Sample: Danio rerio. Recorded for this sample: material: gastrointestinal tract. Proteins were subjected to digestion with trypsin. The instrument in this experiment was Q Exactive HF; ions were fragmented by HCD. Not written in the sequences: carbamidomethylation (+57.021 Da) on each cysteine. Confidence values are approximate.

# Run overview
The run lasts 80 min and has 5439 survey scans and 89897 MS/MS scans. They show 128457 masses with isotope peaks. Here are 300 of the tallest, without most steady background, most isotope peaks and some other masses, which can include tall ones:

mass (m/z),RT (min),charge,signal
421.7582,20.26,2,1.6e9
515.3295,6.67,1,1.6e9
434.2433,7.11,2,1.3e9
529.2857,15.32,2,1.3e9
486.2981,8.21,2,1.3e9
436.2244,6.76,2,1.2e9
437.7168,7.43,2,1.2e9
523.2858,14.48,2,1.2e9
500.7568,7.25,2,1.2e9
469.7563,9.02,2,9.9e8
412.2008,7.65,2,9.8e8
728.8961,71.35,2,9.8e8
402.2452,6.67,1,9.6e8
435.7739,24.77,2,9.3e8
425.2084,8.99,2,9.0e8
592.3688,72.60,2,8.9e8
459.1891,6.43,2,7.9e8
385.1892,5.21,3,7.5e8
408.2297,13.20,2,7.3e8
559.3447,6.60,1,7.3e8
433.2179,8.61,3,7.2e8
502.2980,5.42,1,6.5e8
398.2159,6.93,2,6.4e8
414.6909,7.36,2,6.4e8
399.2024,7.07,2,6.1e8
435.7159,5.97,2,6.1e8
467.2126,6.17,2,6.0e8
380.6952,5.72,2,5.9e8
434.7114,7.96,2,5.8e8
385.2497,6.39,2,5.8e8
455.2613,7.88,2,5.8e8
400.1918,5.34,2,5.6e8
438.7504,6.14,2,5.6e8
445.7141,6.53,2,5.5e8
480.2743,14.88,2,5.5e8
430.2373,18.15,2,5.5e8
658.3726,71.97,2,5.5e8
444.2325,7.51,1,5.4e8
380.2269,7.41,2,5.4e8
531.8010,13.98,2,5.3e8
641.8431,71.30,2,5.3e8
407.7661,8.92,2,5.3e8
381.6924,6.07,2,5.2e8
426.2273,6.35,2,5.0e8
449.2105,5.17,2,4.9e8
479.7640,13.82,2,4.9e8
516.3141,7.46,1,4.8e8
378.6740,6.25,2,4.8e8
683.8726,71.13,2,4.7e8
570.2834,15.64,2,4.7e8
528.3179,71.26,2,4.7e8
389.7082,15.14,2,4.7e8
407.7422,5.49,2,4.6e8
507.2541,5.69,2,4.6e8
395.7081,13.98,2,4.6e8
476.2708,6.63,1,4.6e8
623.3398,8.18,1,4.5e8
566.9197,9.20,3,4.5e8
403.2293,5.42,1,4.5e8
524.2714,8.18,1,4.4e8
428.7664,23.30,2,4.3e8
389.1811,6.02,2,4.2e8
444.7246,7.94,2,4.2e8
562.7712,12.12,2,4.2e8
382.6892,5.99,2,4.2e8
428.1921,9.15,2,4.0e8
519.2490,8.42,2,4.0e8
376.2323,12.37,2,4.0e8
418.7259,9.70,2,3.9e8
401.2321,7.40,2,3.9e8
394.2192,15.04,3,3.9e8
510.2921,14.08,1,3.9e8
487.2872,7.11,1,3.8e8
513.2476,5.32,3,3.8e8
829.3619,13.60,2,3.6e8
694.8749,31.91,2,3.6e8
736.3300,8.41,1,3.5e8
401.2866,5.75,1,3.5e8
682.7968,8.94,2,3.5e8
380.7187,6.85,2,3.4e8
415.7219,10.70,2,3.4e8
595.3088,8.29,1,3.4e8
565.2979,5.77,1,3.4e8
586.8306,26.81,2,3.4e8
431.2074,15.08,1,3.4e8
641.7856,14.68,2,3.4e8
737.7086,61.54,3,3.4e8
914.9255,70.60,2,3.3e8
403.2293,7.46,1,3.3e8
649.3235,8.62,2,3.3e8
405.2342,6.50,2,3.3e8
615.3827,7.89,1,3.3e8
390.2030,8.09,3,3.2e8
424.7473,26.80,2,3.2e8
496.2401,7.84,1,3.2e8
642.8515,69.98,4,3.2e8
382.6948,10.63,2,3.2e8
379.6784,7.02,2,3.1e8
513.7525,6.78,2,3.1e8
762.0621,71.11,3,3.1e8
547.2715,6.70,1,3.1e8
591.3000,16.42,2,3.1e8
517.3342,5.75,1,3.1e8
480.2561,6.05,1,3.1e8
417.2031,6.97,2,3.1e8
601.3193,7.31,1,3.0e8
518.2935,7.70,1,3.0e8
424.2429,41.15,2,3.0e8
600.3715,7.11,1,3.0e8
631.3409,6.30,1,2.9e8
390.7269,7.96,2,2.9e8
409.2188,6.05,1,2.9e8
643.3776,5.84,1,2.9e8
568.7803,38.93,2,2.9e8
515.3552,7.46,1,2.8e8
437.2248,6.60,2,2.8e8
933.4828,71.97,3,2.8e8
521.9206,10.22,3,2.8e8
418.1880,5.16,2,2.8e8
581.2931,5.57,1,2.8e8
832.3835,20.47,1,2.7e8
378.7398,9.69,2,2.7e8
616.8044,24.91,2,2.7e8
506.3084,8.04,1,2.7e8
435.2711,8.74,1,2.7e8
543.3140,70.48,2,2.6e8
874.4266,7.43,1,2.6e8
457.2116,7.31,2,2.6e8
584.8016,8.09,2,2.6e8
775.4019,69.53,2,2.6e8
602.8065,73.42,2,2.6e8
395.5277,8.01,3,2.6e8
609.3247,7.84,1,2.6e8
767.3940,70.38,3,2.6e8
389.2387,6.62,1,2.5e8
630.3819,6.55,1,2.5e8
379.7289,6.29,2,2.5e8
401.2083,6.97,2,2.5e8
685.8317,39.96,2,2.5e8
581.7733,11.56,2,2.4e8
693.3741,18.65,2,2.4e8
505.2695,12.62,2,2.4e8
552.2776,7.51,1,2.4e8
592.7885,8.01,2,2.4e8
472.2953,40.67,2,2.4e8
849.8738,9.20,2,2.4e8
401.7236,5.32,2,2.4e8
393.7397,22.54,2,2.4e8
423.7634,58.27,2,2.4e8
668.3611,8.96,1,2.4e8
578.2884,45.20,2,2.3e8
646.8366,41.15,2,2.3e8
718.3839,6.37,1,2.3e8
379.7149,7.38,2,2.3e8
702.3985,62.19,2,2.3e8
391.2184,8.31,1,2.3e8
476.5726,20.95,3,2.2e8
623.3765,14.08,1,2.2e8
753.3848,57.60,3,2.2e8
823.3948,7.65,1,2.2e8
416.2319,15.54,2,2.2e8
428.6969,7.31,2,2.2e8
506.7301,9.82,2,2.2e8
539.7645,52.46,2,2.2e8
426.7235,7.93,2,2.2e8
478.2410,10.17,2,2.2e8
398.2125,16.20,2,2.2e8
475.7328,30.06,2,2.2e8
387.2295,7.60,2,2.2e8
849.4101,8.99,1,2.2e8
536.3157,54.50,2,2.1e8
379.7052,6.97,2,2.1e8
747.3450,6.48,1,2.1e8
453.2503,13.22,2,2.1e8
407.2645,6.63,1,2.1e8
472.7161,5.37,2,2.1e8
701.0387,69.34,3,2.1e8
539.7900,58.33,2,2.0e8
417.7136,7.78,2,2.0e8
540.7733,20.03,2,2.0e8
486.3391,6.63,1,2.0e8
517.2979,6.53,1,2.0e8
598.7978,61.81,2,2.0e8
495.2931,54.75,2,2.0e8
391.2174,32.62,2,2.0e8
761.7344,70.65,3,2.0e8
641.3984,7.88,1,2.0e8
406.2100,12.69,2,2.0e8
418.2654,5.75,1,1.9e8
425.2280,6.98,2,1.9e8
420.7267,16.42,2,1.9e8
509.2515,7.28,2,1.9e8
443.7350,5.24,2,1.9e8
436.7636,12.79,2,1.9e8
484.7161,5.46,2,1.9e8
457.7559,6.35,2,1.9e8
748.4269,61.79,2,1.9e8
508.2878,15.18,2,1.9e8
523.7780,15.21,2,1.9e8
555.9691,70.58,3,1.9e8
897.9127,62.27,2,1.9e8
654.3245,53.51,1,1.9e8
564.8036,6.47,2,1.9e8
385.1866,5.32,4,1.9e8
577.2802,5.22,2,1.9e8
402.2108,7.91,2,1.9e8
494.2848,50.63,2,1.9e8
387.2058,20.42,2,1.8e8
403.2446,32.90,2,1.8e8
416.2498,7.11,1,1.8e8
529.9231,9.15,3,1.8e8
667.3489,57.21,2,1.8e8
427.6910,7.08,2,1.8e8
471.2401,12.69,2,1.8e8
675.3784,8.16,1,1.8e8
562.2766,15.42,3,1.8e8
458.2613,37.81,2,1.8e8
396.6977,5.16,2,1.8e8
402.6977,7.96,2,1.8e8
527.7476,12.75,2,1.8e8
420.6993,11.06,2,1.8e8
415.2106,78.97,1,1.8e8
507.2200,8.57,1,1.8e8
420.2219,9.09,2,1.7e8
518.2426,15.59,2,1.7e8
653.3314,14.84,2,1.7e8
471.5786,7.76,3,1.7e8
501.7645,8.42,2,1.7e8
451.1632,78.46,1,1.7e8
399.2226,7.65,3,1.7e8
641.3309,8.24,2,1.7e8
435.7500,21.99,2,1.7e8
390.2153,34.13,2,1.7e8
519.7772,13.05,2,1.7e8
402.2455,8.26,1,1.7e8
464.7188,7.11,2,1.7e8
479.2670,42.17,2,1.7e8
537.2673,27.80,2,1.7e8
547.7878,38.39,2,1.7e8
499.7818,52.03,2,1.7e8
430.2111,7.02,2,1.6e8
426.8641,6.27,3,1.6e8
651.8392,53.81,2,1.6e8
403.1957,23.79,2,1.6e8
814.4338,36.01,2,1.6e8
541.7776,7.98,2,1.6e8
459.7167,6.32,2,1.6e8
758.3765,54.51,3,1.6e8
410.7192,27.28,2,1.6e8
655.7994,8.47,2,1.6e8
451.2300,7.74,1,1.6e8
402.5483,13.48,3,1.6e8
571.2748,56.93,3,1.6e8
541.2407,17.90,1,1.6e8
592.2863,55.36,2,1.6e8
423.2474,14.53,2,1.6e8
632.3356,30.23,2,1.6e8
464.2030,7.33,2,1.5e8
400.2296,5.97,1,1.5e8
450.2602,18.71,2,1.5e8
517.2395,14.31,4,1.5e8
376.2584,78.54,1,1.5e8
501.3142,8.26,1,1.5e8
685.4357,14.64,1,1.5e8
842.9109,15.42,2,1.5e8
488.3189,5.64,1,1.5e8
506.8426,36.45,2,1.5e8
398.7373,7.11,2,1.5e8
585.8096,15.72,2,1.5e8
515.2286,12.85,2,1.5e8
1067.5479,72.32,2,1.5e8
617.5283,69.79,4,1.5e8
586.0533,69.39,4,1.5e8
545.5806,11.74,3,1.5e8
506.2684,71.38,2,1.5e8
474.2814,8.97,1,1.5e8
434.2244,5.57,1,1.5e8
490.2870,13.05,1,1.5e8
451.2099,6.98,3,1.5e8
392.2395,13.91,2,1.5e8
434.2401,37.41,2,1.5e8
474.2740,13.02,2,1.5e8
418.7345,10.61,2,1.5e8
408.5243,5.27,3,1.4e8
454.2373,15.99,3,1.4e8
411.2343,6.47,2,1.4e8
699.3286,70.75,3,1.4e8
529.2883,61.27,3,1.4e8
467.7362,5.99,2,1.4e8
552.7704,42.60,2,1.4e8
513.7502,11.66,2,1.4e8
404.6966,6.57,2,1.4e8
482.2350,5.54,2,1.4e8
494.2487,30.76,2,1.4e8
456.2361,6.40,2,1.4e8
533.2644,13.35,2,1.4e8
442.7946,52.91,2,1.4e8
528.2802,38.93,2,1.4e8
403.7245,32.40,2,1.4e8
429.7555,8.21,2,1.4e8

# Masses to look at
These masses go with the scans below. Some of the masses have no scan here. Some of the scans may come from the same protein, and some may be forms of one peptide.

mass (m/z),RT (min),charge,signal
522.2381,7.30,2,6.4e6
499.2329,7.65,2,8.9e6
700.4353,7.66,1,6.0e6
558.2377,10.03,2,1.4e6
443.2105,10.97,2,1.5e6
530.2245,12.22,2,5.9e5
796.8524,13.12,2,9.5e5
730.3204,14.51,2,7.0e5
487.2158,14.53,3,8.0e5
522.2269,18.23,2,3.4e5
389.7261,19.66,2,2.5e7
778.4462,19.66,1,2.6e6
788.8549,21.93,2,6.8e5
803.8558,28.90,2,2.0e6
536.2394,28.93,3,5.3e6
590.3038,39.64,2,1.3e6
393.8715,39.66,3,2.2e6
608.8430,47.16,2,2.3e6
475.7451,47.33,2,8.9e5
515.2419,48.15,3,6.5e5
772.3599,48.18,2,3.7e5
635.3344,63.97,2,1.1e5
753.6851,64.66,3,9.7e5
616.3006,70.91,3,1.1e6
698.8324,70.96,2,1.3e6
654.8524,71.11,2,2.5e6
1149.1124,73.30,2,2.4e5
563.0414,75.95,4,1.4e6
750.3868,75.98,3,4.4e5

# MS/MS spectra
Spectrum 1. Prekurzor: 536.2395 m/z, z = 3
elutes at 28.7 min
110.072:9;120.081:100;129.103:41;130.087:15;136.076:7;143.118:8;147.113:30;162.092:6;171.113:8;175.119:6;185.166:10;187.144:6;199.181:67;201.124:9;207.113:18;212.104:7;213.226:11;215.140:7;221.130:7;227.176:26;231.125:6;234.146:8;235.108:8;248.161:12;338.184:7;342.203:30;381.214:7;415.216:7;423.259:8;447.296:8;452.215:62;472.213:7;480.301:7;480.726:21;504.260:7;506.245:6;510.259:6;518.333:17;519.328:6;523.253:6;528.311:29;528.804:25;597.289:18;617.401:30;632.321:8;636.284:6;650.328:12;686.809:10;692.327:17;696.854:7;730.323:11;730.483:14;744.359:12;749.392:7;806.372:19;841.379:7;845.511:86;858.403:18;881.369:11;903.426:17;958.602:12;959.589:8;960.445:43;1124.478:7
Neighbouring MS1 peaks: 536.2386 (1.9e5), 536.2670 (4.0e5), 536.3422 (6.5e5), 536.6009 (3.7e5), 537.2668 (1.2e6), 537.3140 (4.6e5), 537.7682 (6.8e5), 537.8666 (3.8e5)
Proposed peptides:
1. FSTFDKDQDNFDK 0.99
Protein: Microfibril-associated glycoprotein 4-like precursor (mfap4.13, F8W539)
Ion assignments: imm(F) (120.081), y1-H2O (129.103), y1-NH3 (130.087), y1 (147.113), a2 (207.113), b2 (235.108), y4 (523.253), y10^2 (636.284), y11^2 (686.809), y12^2 (730.323), b7 (841.379), y7 (881.369), y9 (1124.478)
Probably mixed in: LLDIVAATKK, charge 2, m/z 536.34; its peaks: b2 (227.176), b3 (342.203), y4 (447.296), y5 (518.333), y6 (617.401), y7 (730.483), y8 (845.511), y9 (958.602)

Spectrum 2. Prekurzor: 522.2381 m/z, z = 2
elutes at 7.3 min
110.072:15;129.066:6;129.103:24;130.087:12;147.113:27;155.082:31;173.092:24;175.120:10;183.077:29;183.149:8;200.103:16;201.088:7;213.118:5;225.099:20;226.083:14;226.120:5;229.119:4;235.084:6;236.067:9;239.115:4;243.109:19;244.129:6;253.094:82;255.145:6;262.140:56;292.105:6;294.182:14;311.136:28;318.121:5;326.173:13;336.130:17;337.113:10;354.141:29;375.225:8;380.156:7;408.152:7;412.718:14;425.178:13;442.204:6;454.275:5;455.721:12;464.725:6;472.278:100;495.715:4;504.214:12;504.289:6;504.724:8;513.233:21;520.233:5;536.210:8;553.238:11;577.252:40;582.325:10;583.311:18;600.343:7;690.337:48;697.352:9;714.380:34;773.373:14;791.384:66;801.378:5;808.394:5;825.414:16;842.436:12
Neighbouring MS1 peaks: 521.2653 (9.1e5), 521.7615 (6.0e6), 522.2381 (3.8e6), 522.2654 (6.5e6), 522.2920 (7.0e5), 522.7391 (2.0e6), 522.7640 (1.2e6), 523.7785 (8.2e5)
Proposed peptides:
1. DHTLGGQCR 0.99
Protein: Meprin A subunit (mep1a.2, B3DKP9)
Ion assignments: imm(H) (110.072), y1 (175.120), a2 (225.099), b2-H2O (235.084), int. GGQ (243.109), b2 (253.094), y2-NH3 (318.121), b3-H2O (336.130), b3 (354.141), y8-H2O^2 (455.721), y8^2 (464.725), prec-H2O^2 (513.233), y4 (520.233), y5 (577.252), y6 (690.337), y7-H2O (773.373), y7 (791.384)
Probably mixed in: EAQNQPIDK, charge 2, m/z 521.76; its peaks: y1 (147.113), b2 (201.088), y2 (262.140), y3 (375.225), y4 (472.278), y6 (714.380), y7 (842.436)

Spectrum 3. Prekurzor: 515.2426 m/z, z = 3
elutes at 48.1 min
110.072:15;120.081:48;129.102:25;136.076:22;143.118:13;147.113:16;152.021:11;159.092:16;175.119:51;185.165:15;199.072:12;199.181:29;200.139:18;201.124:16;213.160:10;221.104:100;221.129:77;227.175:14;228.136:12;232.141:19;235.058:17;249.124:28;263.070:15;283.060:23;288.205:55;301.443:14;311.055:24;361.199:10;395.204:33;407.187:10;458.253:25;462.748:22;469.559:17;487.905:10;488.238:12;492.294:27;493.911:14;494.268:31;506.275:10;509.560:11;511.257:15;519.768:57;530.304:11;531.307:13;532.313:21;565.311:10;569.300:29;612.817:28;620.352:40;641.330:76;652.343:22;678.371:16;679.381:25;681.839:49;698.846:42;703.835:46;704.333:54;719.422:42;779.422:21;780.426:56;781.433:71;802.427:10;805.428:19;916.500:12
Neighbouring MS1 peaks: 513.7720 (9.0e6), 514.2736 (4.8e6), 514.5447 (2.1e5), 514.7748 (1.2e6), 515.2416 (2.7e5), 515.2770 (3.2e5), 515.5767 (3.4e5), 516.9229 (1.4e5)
Proposed peptides:
1. M[Oxidation]DGSVNFYRPWR 0.99
Protein: Microfibril-associated glycoprotein 4-like precursor (mfap4.13, F8W539)
Ion assignments: imm(F) (120.081), imm(Y) (136.076), imm(W) (159.092), y1 (175.119), b2-CH4SO (199.072), b2 (263.070), y2 (361.199), y3 (458.253), y6^2 (462.748), prec-CH4SO^3 (493.911), y7-NH3^2 (511.257), y7^2 (519.768), y8^2 (569.300), y9^2 (612.817), y10^2 (641.330), y11^2 (698.846)

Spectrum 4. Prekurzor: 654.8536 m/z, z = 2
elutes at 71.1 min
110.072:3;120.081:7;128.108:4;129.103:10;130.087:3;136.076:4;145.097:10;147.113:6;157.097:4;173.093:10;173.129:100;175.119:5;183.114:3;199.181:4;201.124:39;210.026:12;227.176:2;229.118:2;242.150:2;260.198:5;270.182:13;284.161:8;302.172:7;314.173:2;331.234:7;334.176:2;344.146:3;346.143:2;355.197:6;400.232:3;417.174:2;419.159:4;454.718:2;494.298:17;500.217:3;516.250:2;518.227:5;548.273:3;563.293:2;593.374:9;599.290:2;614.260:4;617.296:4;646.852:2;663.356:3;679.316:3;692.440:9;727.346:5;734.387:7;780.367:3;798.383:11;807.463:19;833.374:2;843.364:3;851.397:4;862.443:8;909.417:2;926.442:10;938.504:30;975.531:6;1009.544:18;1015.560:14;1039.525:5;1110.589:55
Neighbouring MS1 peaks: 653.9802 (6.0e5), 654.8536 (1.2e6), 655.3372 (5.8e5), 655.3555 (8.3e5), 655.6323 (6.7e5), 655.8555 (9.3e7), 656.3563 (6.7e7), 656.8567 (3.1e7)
Proposed peptides:
1. GVILQALEM[Oxidation]YR 0.99
Protein: Meprin A subunit (mep1a.2, B3DKP9)
Ion assignments: a2 (129.103), imm(Y) (136.076), b2 (157.097), y1 (175.119), b3 (270.182), y7-H2O^2 (454.718), b5-NH3 (494.298), y4 (614.260), y5 (727.346), y6-CH4SO (734.387), y6-H2O (780.367), y6 (798.383), b8-NH3 (807.463), y7-CH4SO (862.443), y7-NH3 (909.417), y7 (926.442), y8-CH4SO (975.531), y8 (1039.525)

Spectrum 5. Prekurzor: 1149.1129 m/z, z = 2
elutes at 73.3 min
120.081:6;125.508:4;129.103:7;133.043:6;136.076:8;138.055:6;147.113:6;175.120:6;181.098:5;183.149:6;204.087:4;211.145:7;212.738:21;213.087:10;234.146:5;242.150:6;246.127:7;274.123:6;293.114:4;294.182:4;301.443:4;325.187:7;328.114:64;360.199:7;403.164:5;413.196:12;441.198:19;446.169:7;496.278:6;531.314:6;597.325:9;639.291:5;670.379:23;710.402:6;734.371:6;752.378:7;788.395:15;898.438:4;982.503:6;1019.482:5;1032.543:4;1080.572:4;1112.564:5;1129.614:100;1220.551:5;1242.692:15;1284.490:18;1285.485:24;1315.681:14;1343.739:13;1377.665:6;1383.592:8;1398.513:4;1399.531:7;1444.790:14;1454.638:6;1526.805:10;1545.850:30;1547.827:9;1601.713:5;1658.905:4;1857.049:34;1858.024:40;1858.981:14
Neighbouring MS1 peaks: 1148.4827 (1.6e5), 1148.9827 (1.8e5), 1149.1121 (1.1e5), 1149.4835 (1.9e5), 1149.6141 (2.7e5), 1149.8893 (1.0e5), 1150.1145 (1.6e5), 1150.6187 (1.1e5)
Proposed peptides:
1. DPDIPTITTTIPAFNNIIGQR 0.99
Protein: Meprin A subunit (mep1a.2, B3DKP9)
Ion assignments: imm(F) (120.081), y1 (175.120), int. IP-CO (183.149), int. IP (211.145), b2 (213.087), b3 (328.114), y3 (360.199), b4 (441.198), b6 (639.291), b7-H2O (734.371), b7 (752.378), y9 (1032.543), y10-NH3 (1112.564), y10 (1129.614), y11 (1242.692), y12 (1343.739), y13 (1444.790), y14 (1545.850), y15 (1658.905), y17 (1857.049)
Probably mixed in: EFCFLFAYTESDPCPTVSK, charge 2, m/z 1149.51; its peaks: y1 (147.113), y2 (234.146), y5 (531.314), y7 (788.395), y11 (1220.551), y13 (1454.638), y14 (1601.713)

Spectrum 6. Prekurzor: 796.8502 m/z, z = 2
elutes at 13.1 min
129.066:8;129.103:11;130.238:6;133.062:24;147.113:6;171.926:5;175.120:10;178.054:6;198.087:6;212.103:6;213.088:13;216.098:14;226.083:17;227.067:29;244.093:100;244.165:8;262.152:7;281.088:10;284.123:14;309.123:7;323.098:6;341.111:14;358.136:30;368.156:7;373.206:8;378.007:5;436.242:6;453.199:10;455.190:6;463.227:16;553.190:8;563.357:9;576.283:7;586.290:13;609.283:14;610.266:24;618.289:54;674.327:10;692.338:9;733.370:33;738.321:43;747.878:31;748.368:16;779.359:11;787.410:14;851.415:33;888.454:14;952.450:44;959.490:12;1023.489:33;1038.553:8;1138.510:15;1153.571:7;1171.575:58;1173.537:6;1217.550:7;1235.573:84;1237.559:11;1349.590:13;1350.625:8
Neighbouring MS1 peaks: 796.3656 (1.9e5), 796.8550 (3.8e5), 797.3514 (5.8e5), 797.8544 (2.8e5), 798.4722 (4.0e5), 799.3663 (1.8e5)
Proposed peptides:
1. DQNPDATLQM[Oxidation]SNSR 0.99
Protein: Meprin A subunit (mep1a.2, B3DKP9)
Ion assignments: y1 (175.120), int. NP (212.103), int. PD (213.088), a2 (216.098), b2-H2O (226.083), b2-NH3 (227.067), b2 (244.093), y2 (262.152), int. PDA (284.123), b3-NH3 (341.111), b3 (358.136), b4 (455.190), y4 (463.227), b5-NH3 (553.190), y11-CH4SO^2 (586.290), y11-H2O^2 (609.283), y5 (610.266), y11^2 (618.289), y6-CH4SO (674.327), y6 (738.321), y7-CH4SO (787.410), y7 (851.415), y8-CH4SO (888.454), y8 (952.450), y9-CH4SO (959.490), y9 (1023.489), y10 (1138.510), y11-CH4SO (1171.575), y11-H2O (1217.550), y11 (1235.573), y12 (1349.590)

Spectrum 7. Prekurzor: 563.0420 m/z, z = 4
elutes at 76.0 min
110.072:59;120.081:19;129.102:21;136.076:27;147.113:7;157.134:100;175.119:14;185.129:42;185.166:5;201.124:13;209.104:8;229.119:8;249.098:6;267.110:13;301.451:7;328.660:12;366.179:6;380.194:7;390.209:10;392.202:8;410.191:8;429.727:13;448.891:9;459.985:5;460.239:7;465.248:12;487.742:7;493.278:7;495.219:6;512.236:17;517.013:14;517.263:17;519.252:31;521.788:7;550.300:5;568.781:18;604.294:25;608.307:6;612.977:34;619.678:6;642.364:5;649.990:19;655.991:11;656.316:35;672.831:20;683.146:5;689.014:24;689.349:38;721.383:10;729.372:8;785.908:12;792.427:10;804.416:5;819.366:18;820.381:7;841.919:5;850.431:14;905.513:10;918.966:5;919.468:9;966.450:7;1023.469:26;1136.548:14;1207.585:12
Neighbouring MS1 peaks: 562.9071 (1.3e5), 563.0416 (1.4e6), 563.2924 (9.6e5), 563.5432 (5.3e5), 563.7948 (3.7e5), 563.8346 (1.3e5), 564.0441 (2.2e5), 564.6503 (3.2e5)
Proposed peptides:
1. AIVEHELLHALGFYHEQSR 0.99
Protein: Meprin A subunit (mep1a.2, B3DKP9)
Ion assignments: imm(H) (110.072), imm(F) (120.081), imm(Y) (136.076), a2 (157.134), y1 (175.119), b2 (185.129), int. VE-CO (201.124), int. HA (209.104), int. VE (229.119), int. EH-H2O (249.098), int. EH (267.110), y5^2 (328.660), int. VEH (366.179), int. HEL (380.194), y3 (390.209), y6^2 (410.191), y11^3 (448.891), int. HELL (493.278), int. VEHE (495.219), y8^2 (512.236), y17^4 (517.013), y17^4 iso1 (517.263), y4 (519.252), b9^2 (521.788), b5 (550.300), y9^2 (568.781), y10^2 (604.294), y15^3 (612.977), b12^2 (642.364), y16^3 (655.991), y5 (656.316), y11^2 (672.831), y17^3 (689.014), y17^3 iso1 (689.349), y12^2 (729.372), y13^2 (785.908), b7 (792.427), y6 (819.366), y14-NH3^2 (841.919), y14^2 (850.431), b8 (905.513), y15^2 (918.966), y15^2 iso1 (919.468), y7 (966.450), y8 (1023.469), y9 (1136.548), y10 (1207.585)

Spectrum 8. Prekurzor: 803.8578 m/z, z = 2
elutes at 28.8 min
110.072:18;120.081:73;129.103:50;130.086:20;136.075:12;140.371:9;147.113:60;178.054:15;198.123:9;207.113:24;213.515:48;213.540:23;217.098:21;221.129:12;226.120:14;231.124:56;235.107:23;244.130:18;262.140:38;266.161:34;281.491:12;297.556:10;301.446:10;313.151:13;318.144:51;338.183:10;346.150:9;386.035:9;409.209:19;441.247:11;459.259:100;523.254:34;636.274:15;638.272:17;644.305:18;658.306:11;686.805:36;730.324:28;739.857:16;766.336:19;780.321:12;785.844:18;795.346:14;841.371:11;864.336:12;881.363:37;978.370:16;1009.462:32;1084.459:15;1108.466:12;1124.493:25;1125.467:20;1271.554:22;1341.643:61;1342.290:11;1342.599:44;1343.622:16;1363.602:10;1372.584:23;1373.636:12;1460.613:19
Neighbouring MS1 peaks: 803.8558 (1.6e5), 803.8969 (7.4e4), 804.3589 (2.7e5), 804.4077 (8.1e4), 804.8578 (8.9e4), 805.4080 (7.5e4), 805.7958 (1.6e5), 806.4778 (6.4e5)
The same neutral mass as scan 1, at another charge and at about the same time. Recurring here: scan 1's b7, y1, y4, y7, y9, y10^2, y11^2 and y12^2.
Proposed peptides:
1. FSTFDKDQDNFDK 0.99
Protein: Microfibril-associated glycoprotein 4-like precursor (mfap4.13, F8W539)
Ion assignments: imm(F) (120.081), y1-H2O (129.103), y1-NH3 (130.086), y1 (147.113), a2 (207.113), b2-H2O (217.098), b2 (235.107), y2-H2O (244.130), y2 (262.140), b3-H2O (318.144), y3 (409.209), y4 (523.254), y10^2 (636.274), y5 (638.272), y11^2 (686.805), y12^2 (730.324), y6 (766.336), prec-NH3^2 (795.346), b7 (841.371), y7-NH3 (864.336), y7 (881.363), y8 (1009.462), b9 (1084.459), y9 (1124.493), y10 (1271.554), y11 (1372.584), b12 (1460.613)

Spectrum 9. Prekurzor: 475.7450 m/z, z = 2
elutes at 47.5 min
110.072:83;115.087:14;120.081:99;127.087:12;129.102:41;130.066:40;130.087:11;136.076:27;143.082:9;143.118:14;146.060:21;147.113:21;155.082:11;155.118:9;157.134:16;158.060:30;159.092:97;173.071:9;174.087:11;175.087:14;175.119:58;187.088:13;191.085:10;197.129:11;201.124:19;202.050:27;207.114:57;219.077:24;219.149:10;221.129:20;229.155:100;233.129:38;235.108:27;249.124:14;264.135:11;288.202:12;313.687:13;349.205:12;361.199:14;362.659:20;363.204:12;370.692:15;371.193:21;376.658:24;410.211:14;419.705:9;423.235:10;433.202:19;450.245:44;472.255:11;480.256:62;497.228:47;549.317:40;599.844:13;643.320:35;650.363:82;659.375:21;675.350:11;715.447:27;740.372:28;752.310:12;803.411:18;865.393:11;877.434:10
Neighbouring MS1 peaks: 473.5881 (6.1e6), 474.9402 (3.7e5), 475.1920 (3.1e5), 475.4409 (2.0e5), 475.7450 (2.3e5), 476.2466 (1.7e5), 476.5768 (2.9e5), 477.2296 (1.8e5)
Proposed peptides:
1. GGWTVFQR 0.98
Protein: Microfibril-associated glycoprotein 4-like precursor (mfap4.13, F8W539)
Ion assignments: imm(F) (120.081), imm(W) (159.092), y1 (175.119), y6-NH3^2 (410.211), y3 (450.245), y4 (549.317), y5 (650.363)

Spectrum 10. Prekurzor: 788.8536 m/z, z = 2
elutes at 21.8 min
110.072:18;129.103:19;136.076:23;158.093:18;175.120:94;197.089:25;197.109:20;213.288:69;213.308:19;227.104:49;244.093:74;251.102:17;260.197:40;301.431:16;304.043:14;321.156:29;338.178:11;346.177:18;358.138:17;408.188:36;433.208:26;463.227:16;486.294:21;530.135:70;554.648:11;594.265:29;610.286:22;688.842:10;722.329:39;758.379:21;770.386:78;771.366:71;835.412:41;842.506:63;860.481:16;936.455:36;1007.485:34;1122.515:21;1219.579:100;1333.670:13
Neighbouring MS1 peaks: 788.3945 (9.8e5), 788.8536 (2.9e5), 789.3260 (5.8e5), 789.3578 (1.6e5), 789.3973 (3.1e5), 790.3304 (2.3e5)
Relative to scan 6, this peptide measures about 15.99 Da lighter. The peaks in common include that scan's b2, b3, y1 and y4. Moved by the same mass: that scan's y5 to 594.265, y6 to 722.329, y7 to 835.412, y8 to 936.455, y9 to 1007.485.
Proposed peptides:
1. DQNPDATLQMSNSR 0.99
Protein: Meprin A subunit (mep1a.2, B3DKP9)
Ion assignments: y1-NH3 (158.093), y1 (175.120), b2 (244.093), b3 (358.138), y4 (463.227), y5 (594.265), y11^2 (610.286), y6 (722.329), y7 (835.412), y8 (936.455), y9 (1007.485), y10 (1122.515), y11 (1219.579)

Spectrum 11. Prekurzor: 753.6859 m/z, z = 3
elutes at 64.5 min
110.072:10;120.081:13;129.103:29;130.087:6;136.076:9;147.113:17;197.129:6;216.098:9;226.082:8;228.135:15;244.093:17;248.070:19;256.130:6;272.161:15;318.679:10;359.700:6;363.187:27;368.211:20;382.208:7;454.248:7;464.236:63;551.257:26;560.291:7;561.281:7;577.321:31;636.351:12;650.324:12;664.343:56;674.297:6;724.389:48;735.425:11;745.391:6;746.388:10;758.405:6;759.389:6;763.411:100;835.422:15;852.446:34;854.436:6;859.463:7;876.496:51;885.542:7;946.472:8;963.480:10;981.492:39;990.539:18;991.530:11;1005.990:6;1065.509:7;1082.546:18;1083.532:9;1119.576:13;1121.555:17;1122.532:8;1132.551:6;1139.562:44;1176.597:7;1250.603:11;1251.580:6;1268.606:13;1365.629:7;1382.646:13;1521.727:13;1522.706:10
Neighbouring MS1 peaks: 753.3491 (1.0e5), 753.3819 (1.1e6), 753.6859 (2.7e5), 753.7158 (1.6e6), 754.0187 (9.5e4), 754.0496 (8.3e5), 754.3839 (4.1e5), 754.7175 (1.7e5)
Proposed peptides:
1. SCVDFKPYEGESTYISFTK selected as M+1 0.85
2. none of these 0.15
Protein: Meprin A subunit (mep1a.2, B3DKP9)
Ion assignments: imm(F) (120.081), y1-H2O (129.103), y1-NH3 (130.087), imm(Y) (136.076), y1 (147.113), b2 (248.070), y6 (758.405), y7 (859.463), y8 (946.472), y17^2 (1005.990), y10 (1132.551), y13 (1521.727)

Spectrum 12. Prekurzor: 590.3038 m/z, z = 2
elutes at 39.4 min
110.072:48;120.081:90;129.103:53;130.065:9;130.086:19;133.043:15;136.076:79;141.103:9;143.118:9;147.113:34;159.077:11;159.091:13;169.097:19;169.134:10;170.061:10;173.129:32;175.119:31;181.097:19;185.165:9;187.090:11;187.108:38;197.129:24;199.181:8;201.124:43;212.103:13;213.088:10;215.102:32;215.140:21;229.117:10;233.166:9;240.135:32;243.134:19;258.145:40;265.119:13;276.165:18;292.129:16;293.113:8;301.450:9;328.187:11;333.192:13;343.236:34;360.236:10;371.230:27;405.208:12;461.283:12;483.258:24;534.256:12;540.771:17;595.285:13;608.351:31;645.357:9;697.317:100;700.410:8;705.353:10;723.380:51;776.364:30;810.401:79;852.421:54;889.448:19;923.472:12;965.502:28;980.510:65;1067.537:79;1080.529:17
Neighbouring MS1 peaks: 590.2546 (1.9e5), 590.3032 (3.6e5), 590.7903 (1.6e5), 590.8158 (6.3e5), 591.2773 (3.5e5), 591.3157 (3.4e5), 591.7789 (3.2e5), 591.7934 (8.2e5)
Proposed peptides:
1. VDLEDFTGRK 0.99
Protein: Microfibril-associated glycoprotein 4-like precursor (mfap4.13, F8W539)
Ion assignments: imm(F) (120.081), y1-H2O (129.103), y1-NH3 (130.086), y1 (147.113), a2 (187.108), b2 (215.102), b3 (328.187), y3 (360.236), y4 (461.283), y8^2 (483.258), y9^2 (540.771), y5 (608.351), y6 (723.380), y7 (852.421), y8 (965.502), y9 (1080.529)
Probably mixed in: ISGLIYEETR, charge 2, m/z 590.82; its peaks: y1 (175.119), b2 (201.124), b3 (258.145), y2 (276.165), b4 (371.230), y3 (405.208), y4 (534.256), y5 (697.317), y6 (810.401), y8 (980.510), y9 (1067.537)

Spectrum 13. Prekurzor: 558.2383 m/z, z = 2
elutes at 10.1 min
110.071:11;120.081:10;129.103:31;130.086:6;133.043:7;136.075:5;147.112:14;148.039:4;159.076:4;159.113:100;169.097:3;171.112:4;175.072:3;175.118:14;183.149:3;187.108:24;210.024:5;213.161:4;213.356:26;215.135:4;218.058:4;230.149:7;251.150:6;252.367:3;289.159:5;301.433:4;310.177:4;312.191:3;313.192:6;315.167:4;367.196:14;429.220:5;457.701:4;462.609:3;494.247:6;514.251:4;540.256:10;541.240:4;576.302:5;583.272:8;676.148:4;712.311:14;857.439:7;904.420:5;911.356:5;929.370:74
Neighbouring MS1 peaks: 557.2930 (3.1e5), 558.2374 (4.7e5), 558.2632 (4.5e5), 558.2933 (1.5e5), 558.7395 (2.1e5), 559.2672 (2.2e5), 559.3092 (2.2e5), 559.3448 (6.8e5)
Proposed peptides:
1. SVGCETDGYK 0.99
Protein: Microfibril-associated glycoprotein 4-like precursor (mfap4.13, F8W539)
Ion assignments: y1-H2O (129.103), y1-NH3 (130.086), imm(C(cam)) (133.043), imm(Y) (136.075), y1 (147.112), a2 (159.113), b2-H2O (169.097), b2 (187.108), int. GC (218.058), y2 (310.177), y3 (367.196), y5 (583.272), y6 (712.311), y8-H2O (911.356), y8 (929.370)

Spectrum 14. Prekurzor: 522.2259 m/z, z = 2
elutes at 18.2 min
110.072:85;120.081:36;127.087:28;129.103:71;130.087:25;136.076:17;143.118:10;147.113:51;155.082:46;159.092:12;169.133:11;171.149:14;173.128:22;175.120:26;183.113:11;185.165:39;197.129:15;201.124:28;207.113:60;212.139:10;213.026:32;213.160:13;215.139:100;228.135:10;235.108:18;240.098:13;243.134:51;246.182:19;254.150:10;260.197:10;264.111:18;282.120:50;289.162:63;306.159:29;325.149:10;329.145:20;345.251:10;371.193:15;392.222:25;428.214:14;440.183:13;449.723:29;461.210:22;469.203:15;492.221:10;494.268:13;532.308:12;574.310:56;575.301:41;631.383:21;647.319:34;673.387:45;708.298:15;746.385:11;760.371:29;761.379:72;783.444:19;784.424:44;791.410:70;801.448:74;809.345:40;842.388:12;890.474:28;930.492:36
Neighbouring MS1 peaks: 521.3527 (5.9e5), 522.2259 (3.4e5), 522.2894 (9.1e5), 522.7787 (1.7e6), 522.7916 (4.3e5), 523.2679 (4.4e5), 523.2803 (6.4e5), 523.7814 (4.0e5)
Proposed peptides:
1. SFTTDADMR 0.90
Protein: Meprin A subunit (mep1a.2, B3DKP9)
Ion assignments: imm(F) (120.081), y1 (175.120), a2 (207.113), b2 (235.108), y2 (306.159), y4 (492.221), y6 (708.298), y7 (809.345)
Probably mixed in: LEQVNDVVK, charge 2, m/z 522.29; its peaks: y1 (147.113), b2 (243.134), y2 (246.182), y3 (345.251), b3 (371.193), y6 (673.387), y7 (801.448), y8 (930.492)

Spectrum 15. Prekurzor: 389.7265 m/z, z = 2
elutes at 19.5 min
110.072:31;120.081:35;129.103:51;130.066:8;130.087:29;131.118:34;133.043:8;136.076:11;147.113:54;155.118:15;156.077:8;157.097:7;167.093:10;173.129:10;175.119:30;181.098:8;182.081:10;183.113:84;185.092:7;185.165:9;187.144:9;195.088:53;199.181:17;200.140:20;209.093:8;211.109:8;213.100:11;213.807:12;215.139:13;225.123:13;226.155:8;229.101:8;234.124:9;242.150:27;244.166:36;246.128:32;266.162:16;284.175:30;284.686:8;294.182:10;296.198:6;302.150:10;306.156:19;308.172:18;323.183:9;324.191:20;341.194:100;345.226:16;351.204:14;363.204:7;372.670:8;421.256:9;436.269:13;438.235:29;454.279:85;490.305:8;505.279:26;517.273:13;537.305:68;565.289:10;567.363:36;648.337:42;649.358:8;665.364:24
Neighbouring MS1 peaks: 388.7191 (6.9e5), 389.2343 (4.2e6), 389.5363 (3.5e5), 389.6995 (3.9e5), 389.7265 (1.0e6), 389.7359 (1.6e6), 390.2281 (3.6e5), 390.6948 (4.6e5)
Proposed peptides:
1. LQVSGFK 0.95
Protein: Microfibril-associated glycoprotein 4-like precursor (mfap4.13, F8W539)
Ion assignments: imm(F) (120.081), y1-H2O (129.103), y1-NH3 (130.087), y1 (147.113), y4-NH3^2 (211.109), b2-NH3 (225.123), b2 (242.150), y2 (294.182), b3-NH3 (324.191), y3 (351.204), y4 (438.235), y5 (537.305), y6-NH3 (648.337), y6 (665.364)

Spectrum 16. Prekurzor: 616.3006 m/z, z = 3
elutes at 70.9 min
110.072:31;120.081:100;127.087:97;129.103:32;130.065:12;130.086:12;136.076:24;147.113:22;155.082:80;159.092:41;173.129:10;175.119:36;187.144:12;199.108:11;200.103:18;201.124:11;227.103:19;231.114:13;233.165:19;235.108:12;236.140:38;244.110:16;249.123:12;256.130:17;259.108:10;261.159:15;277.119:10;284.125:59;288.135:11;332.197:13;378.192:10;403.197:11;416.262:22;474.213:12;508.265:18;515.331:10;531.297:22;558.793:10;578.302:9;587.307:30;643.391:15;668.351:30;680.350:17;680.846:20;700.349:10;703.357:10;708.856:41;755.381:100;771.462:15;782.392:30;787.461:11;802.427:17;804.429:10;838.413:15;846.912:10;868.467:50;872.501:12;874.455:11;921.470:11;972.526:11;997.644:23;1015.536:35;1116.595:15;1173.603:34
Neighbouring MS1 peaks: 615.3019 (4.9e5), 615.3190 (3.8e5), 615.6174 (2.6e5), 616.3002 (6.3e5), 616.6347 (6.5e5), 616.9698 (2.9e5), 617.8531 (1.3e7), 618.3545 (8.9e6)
Proposed peptides:
1. GPEFGWGTFISHDQLR 0.99
Protein: Meprin A subunit (mep1a.2, B3DKP9)
Ion assignments: imm(H) (110.072), imm(F) (120.081), a2 (127.087), b2 (155.082), imm(W) (159.092), int. IS-CO (173.129), y1 (175.119), int. PE-CO (199.108), int. IS (201.124), int. PE (227.103), int. TF-H2O (231.114), int. FI-CO (233.165), int. GW (244.110), int. TF (249.123), a3 (256.130), int. EF-H2O (259.108), int. FI (261.159), int. EF (277.119), b3 (284.125), y6^2 (378.192), y3 (416.262), y8^2 (508.265), y9^2 (558.793), y10-H2O^2 (578.302), y10^2 (587.307), y5 (668.351), y11^2 (680.350), y11^2 iso1 (680.846), y12-NH3^2 (700.349), y12^2 (708.856), y6 (755.381), y13^2 (782.392), y14^2 (846.912), y7 (868.467), y8 (1015.536), y10 (1173.603)

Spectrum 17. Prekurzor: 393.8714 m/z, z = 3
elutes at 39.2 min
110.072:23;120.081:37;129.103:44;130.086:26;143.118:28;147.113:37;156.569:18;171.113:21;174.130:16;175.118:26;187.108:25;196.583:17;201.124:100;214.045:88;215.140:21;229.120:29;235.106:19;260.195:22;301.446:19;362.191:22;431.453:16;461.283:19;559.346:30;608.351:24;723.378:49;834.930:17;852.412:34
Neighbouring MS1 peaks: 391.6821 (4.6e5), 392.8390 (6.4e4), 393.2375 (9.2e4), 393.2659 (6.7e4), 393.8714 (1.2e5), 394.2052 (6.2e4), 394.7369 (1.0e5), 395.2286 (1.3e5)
Same neutral mass as scan 12, at another charge and at about the same time. The peaks in common include scan 12's y1, y4, y5, y6 and y7.
Proposed peptides:
1. VDLEDFTGRK 0.99
Protein: Microfibril-associated glycoprotein 4-like precursor (mfap4.13, F8W539)
Ion assignments: imm(F) (120.081), y1-H2O (129.103), y1-NH3 (130.086), y1 (147.113), a2 (187.108), y6^2 (362.191), y4 (461.283), y5 (608.351), y6 (723.378), y7 (852.412)

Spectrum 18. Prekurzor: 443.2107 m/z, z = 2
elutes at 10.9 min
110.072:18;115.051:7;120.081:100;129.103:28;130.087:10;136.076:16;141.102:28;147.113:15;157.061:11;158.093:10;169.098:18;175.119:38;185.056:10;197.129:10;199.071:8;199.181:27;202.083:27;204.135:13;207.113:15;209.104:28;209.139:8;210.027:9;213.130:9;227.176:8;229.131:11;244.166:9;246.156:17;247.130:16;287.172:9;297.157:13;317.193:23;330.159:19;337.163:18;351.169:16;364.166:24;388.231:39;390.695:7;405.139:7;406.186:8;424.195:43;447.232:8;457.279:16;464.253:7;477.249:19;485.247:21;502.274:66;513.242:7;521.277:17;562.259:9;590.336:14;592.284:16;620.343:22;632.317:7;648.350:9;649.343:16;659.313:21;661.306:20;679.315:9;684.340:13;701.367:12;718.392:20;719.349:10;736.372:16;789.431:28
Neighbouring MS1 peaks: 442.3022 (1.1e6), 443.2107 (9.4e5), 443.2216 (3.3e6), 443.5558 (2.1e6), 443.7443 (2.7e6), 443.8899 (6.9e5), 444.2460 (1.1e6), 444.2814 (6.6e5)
Proposed peptides:
1. SNYGIGM[Oxidation]K 0.90
Protein: Microfibril-associated glycoprotein 4-like precursor (mfap4.13, F8W539)
Ion assignments: y1-H2O (129.103), y1-NH3 (130.087), imm(Y) (136.076), y1 (147.113), b2-NH3 (185.056), b2 (202.083), y3-CH4SO (287.172), y3 (351.169), b4-NH3 (405.139), y4-NH3 (447.232), y5-CH4SO (457.279), y4 (464.253), y5 (521.277), y6-CH4SO (620.343), y6 (684.340)
Probably mixed in: PAQIICGK, charge 2, m/z 443.74; its peaks: b2 (169.098), y2 (204.135), b3 (297.157), y3 (364.166), y4 (477.249), y5 (590.336), y6 (718.392), y7 (789.431)

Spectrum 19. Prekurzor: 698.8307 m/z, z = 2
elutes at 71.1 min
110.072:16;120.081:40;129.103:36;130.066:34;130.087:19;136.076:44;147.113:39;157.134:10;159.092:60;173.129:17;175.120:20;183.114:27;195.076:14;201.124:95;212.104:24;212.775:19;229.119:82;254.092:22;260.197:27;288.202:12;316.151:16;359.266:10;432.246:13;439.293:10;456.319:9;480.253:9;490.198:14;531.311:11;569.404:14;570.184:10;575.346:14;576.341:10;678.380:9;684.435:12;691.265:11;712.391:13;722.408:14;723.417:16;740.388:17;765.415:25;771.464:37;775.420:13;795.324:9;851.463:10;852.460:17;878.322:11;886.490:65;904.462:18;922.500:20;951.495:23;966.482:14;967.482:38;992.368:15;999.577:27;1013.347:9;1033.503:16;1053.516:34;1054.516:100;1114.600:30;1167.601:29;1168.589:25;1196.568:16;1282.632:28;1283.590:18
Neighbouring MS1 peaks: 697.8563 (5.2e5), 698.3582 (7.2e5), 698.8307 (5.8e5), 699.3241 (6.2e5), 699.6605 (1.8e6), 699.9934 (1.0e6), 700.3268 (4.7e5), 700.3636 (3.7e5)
Proposed peptides:
1. LDGCWSFVGDLK 0.99
Protein: Meprin A subunit (mep1a.2, B3DKP9)
Ion assignments: imm(F) (120.081), y1-H2O (129.103), y1-NH3 (130.087), y1 (147.113), imm(W) (159.092), a2 (201.124), b2 (229.119), y2 (260.197), y4 (432.246), y5 (531.311), y6 (678.380), y7 (765.415), y8 (951.495)
Probably mixed in: LDISDEFSEVIK, charge 2, m/z 697.86; its peaks: y3 (359.266), y6 (722.408), y8 (966.482), y9 (1053.516)

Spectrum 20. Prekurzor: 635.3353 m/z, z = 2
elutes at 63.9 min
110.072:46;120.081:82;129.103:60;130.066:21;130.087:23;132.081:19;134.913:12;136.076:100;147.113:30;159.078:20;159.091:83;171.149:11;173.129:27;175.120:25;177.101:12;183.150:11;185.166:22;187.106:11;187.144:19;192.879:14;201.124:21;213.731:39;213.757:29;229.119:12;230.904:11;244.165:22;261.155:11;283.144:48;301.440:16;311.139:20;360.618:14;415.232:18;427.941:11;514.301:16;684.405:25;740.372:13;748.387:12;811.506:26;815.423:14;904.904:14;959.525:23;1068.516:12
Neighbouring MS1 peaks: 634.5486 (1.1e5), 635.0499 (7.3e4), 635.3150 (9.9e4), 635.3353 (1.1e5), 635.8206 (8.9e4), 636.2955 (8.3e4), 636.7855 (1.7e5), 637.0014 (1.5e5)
Proposed peptides:
1. YFFQGIVGPNK 0.99
Protein: Meprin A subunit (mep1a.2, B3DKP9)
Ion assignments: imm(F) (120.081), y1-H2O (129.103), y1-NH3 (130.087), imm(Y) (136.076), y1 (147.113), y2 (261.155), a2 (283.144), b2 (311.139), y4 (415.232), y5 (514.301), y7 (684.405), y9 (959.525)

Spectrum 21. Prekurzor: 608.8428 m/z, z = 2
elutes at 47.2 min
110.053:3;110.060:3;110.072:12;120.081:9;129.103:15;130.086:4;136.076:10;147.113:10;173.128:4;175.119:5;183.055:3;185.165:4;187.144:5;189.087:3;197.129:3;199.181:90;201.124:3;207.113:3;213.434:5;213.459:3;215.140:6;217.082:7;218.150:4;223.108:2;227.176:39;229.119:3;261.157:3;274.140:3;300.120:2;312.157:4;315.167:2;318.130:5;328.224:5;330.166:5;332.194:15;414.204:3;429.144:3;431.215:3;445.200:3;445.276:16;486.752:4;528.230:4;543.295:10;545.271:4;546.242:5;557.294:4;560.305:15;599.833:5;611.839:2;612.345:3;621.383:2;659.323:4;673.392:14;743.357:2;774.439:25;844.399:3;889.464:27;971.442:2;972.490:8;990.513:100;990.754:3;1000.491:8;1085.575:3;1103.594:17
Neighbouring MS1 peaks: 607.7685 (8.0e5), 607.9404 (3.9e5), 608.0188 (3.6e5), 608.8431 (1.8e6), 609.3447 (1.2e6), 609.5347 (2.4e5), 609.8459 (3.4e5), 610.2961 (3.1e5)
Proposed peptides:
1. ILTDTLDLNAK 0.99
Protein: Meprin A subunit (mep1a.2, B3DKP9)
Ion assignments: y1-H2O (129.103), y1-NH3 (130.086), y1 (147.113), int. LT-CO (187.144), int. TD-CO (189.087), int. LT-H2O (197.129), a2 (199.181), y2-NH3 (201.124), int. LT (215.140), int. TD (217.082), y2 (218.150), b2 (227.176), int. LD (229.119), int. TDT-H2O (300.120), int. LTD-H2O (312.157), y3-NH3 (315.167), int. TDT (318.130), b3 (328.224), int. LTD (330.166), y3 (332.194), int. LTDT (431.215), y4 (445.276), y9-H2O^2 (486.752), y10-H2O^2 (543.295), y5 (560.305), prec-H2O^2 (599.833), y6 (673.392), y7 (774.439), y8 (889.464), y9 (990.513), y10 (1103.594)

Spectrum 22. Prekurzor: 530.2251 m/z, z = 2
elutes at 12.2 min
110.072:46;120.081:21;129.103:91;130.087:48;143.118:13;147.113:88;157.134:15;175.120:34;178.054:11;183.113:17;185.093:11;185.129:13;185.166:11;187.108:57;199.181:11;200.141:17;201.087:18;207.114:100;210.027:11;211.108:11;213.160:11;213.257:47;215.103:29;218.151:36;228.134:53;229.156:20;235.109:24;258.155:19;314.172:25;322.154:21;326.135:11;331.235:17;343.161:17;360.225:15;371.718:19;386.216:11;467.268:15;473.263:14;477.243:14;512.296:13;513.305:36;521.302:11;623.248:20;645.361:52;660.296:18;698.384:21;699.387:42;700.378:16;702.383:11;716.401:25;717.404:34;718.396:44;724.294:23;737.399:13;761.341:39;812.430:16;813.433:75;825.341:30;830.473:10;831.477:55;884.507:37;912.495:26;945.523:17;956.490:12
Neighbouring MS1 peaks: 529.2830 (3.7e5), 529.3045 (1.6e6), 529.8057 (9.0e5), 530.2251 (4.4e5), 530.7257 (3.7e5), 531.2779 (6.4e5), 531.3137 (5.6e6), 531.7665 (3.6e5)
Compared with scan 14, the neutral mass is about 16.00 Da heavier. Shared peaks include that scan's b2 and y1. Moved by the same mass: that scan's y2 to 322.154, y6 to 724.294, y7 to 825.341.
Proposed peptides:
1. SFTTDADM[Oxidation]R 0.99
Protein: Meprin A subunit (mep1a.2, B3DKP9)
Ion assignments: imm(F) (120.081), y1 (175.120), a2 (207.114), b2 (235.109), y2-CH4SO (258.155), y2 (322.154), y5 (623.248), y6-CH4SO (660.296), y6 (724.294), y7-CH4SO (761.341), y7 (825.341)

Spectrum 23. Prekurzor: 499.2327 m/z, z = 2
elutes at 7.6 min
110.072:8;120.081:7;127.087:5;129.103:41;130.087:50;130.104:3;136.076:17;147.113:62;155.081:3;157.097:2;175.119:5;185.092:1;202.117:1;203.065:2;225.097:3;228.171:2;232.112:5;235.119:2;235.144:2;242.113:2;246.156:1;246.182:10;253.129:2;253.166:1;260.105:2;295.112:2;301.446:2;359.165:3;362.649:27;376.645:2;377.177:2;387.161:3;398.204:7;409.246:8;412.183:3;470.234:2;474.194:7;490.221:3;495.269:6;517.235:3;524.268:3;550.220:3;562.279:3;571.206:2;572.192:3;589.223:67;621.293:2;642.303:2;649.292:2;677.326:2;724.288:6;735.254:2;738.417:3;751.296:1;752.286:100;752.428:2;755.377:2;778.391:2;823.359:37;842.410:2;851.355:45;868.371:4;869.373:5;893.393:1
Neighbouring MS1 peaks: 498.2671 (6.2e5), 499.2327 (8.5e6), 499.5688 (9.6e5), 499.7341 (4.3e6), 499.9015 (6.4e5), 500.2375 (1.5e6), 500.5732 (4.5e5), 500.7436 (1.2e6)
Proposed peptides:
1. SDRDDYVK 0.99
Protein: Meprin A subunit (mep1a.2, B3DKP9)
Ion assignments: y1-H2O (129.103), y1-NH3 (130.087), y1-H2O iso1 (130.104), imm(Y) (136.076), y1 (147.113), b2 (203.065), y2-H2O (228.171), y2 (246.182), b5^2 (295.112), b3 (359.165), b6^2 (376.645), int. DRD (387.161), y6^2 (398.204), y3 (409.246), b4 (474.194), y4 (524.268), b5-H2O (571.206), b5-NH3 (572.192), b5 (589.223), y5-H2O (621.293), a6 (724.288), b6-NH3 (735.254), b6 (752.286), a7 (823.359), b7 (851.355), y7-NH3 (893.393)

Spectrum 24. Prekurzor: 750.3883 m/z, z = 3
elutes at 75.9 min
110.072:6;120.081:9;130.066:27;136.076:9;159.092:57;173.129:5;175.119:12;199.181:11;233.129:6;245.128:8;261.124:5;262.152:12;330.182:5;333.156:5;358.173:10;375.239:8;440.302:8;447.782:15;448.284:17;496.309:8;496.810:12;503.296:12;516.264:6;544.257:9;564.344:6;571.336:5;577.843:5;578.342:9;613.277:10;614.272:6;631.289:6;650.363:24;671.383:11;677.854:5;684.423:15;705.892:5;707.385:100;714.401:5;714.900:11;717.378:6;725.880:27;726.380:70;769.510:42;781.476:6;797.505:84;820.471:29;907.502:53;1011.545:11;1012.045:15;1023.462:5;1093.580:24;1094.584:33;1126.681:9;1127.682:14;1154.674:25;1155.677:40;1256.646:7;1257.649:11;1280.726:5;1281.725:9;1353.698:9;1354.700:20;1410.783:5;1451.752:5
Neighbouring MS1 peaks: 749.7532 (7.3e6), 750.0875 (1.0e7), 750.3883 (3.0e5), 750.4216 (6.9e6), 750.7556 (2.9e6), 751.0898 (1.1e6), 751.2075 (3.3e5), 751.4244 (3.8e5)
Proposed peptides:
1. AIVEHELLHALGFYHEQSR 0.60
2. none of these 0.40
Protein: Meprin A subunit (mep1a.2, B3DKP9), if the peptide is right
Ion assignments: imm(H) (110.072), imm(F) (120.081), imm(Y) (136.076), y1 (175.119), y2-NH3 (245.128), y2 (262.152), y8 (1023.462)
Probably mixed in: LIGRPFIPPYWSLGFQISR, charge 3, m/z 749.75; its peaks: y4 (503.296), y5 (650.363), b6 (684.423), y6 (707.385), b7 (797.505), y7 (820.471), y8 (907.502), y9 (1093.580), b10 (1154.674), y10 (1256.646), y11 (1353.698)

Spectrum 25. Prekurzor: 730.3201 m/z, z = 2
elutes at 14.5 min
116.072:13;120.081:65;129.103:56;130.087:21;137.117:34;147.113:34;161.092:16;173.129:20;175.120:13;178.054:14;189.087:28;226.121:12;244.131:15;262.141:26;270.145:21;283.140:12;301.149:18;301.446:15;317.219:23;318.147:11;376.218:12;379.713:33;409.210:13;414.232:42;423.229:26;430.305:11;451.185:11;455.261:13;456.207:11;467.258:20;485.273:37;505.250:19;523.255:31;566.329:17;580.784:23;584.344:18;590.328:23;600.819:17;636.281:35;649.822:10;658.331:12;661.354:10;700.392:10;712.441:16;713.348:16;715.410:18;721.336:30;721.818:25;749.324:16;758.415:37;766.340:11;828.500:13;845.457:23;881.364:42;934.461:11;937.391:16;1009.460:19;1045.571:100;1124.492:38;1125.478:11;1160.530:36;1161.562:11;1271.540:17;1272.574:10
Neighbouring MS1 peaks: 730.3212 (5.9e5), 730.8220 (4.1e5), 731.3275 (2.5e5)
Relative to scan 1, this peptide measures about 147.07 Da lighter. The peaks in common include scan 1's y1, y4, y7, y9 and y10^2.
Proposed peptides:
1. STFDKDQDNFDK 0.99
Protein: Microfibril-associated glycoprotein 4-like precursor (mfap4.13, F8W539)
Ion assignments: imm(F) (120.081), y1-H2O (129.103), y1-NH3 (130.087), y1 (147.113), a2 (161.092), b2 (189.087), y2-H2O (244.131), y2 (262.141), b3-H2O (318.147), y3 (409.210), b4 (451.185), y4 (523.255), y10^2 (636.281), prec-NH3^2 (721.818), y6 (766.340), y7 (881.364), b8 (937.391), y8 (1009.460), y9 (1124.492), y10 (1271.540)

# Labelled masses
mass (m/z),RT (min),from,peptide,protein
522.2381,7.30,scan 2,DHTLGGQCR,mep1a.2
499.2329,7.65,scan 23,SDRDDYVK,mep1a.2
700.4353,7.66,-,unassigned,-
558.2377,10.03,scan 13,SVGCETDGYK,mfap4.13
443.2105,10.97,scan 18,SNYGIGM[Oxidation]K,mfap4.13
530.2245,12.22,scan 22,SFTTDADM[Oxidation]R,mep1a.2
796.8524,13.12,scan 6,DQNPDATLQM[Oxidation]SNSR,mep1a.2
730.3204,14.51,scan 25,STFDKDQDNFDK,mfap4.13
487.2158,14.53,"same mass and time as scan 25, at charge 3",STFDKDQDNFDK,mfap4.13
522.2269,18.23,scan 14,SFTTDADMR,mep1a.2
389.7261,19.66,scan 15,LQVSGFK,mfap4.13
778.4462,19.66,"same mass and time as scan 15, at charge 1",LQVSGFK,mfap4.13
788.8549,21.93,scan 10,DQNPDATLQMSNSR,mep1a.2
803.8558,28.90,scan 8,FSTFDKDQDNFDK,mfap4.13
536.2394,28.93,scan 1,FSTFDKDQDNFDK,mfap4.13
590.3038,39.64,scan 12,VDLEDFTGRK,mfap4.13
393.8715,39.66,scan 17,VDLEDFTGRK,mfap4.13
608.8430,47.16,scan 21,ILTDTLDLNAK,mep1a.2
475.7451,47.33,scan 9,GGWTVFQR,mfap4.13
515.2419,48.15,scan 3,M[Oxidation]DGSVNFYRPWR,mfap4.13
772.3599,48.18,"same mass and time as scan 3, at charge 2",M[Oxidation]DGSVNFYRPWR,mfap4.13
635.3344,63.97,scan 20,YFFQGIVGPNK,mep1a.2
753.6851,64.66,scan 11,SCVDFKPYEGESTYISFTK selected as M+1,mep1a.2
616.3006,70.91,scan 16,GPEFGWGTFISHDQLR,mep1a.2
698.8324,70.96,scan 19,LDGCWSFVGDLK,mep1a.2
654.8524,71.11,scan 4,GVILQALEM[Oxidation]YR,mep1a.2
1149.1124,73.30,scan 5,DPDIPTITTTIPAFNNIIGQR,mep1a.2
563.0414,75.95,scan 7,AIVEHELLHALGFYHEQSR,mep1a.2
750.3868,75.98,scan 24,AIVEHELLHALGFYHEQSR (uncertain),"mep1a.2, if the peptide is right"

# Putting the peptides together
- Scans 1, 3, 8, 9, 12, 13, 15, 17, 18 and 25: 8 peptides of Microfibril-associated glycoprotein 4-like precursor (mfap4.13, F8W539). These scans cover residues 70-77, 79-90, 123-132, 141-157, 173-185 and 229-236 of its 246 residues.
- Scans 2, 4, 5, 6, 7, 10, 11, 14, 16, 19, 20, 21, 22 and 23: 12 peptides of Meprin A subunit (mep1a.2, B3DKP9). These scans cover residues 77-98, 101-131, 146-172, 217-237, 295-303, 397-407, 506-528 and 547-562 of its 689 residues. Scan 24 may belong here too.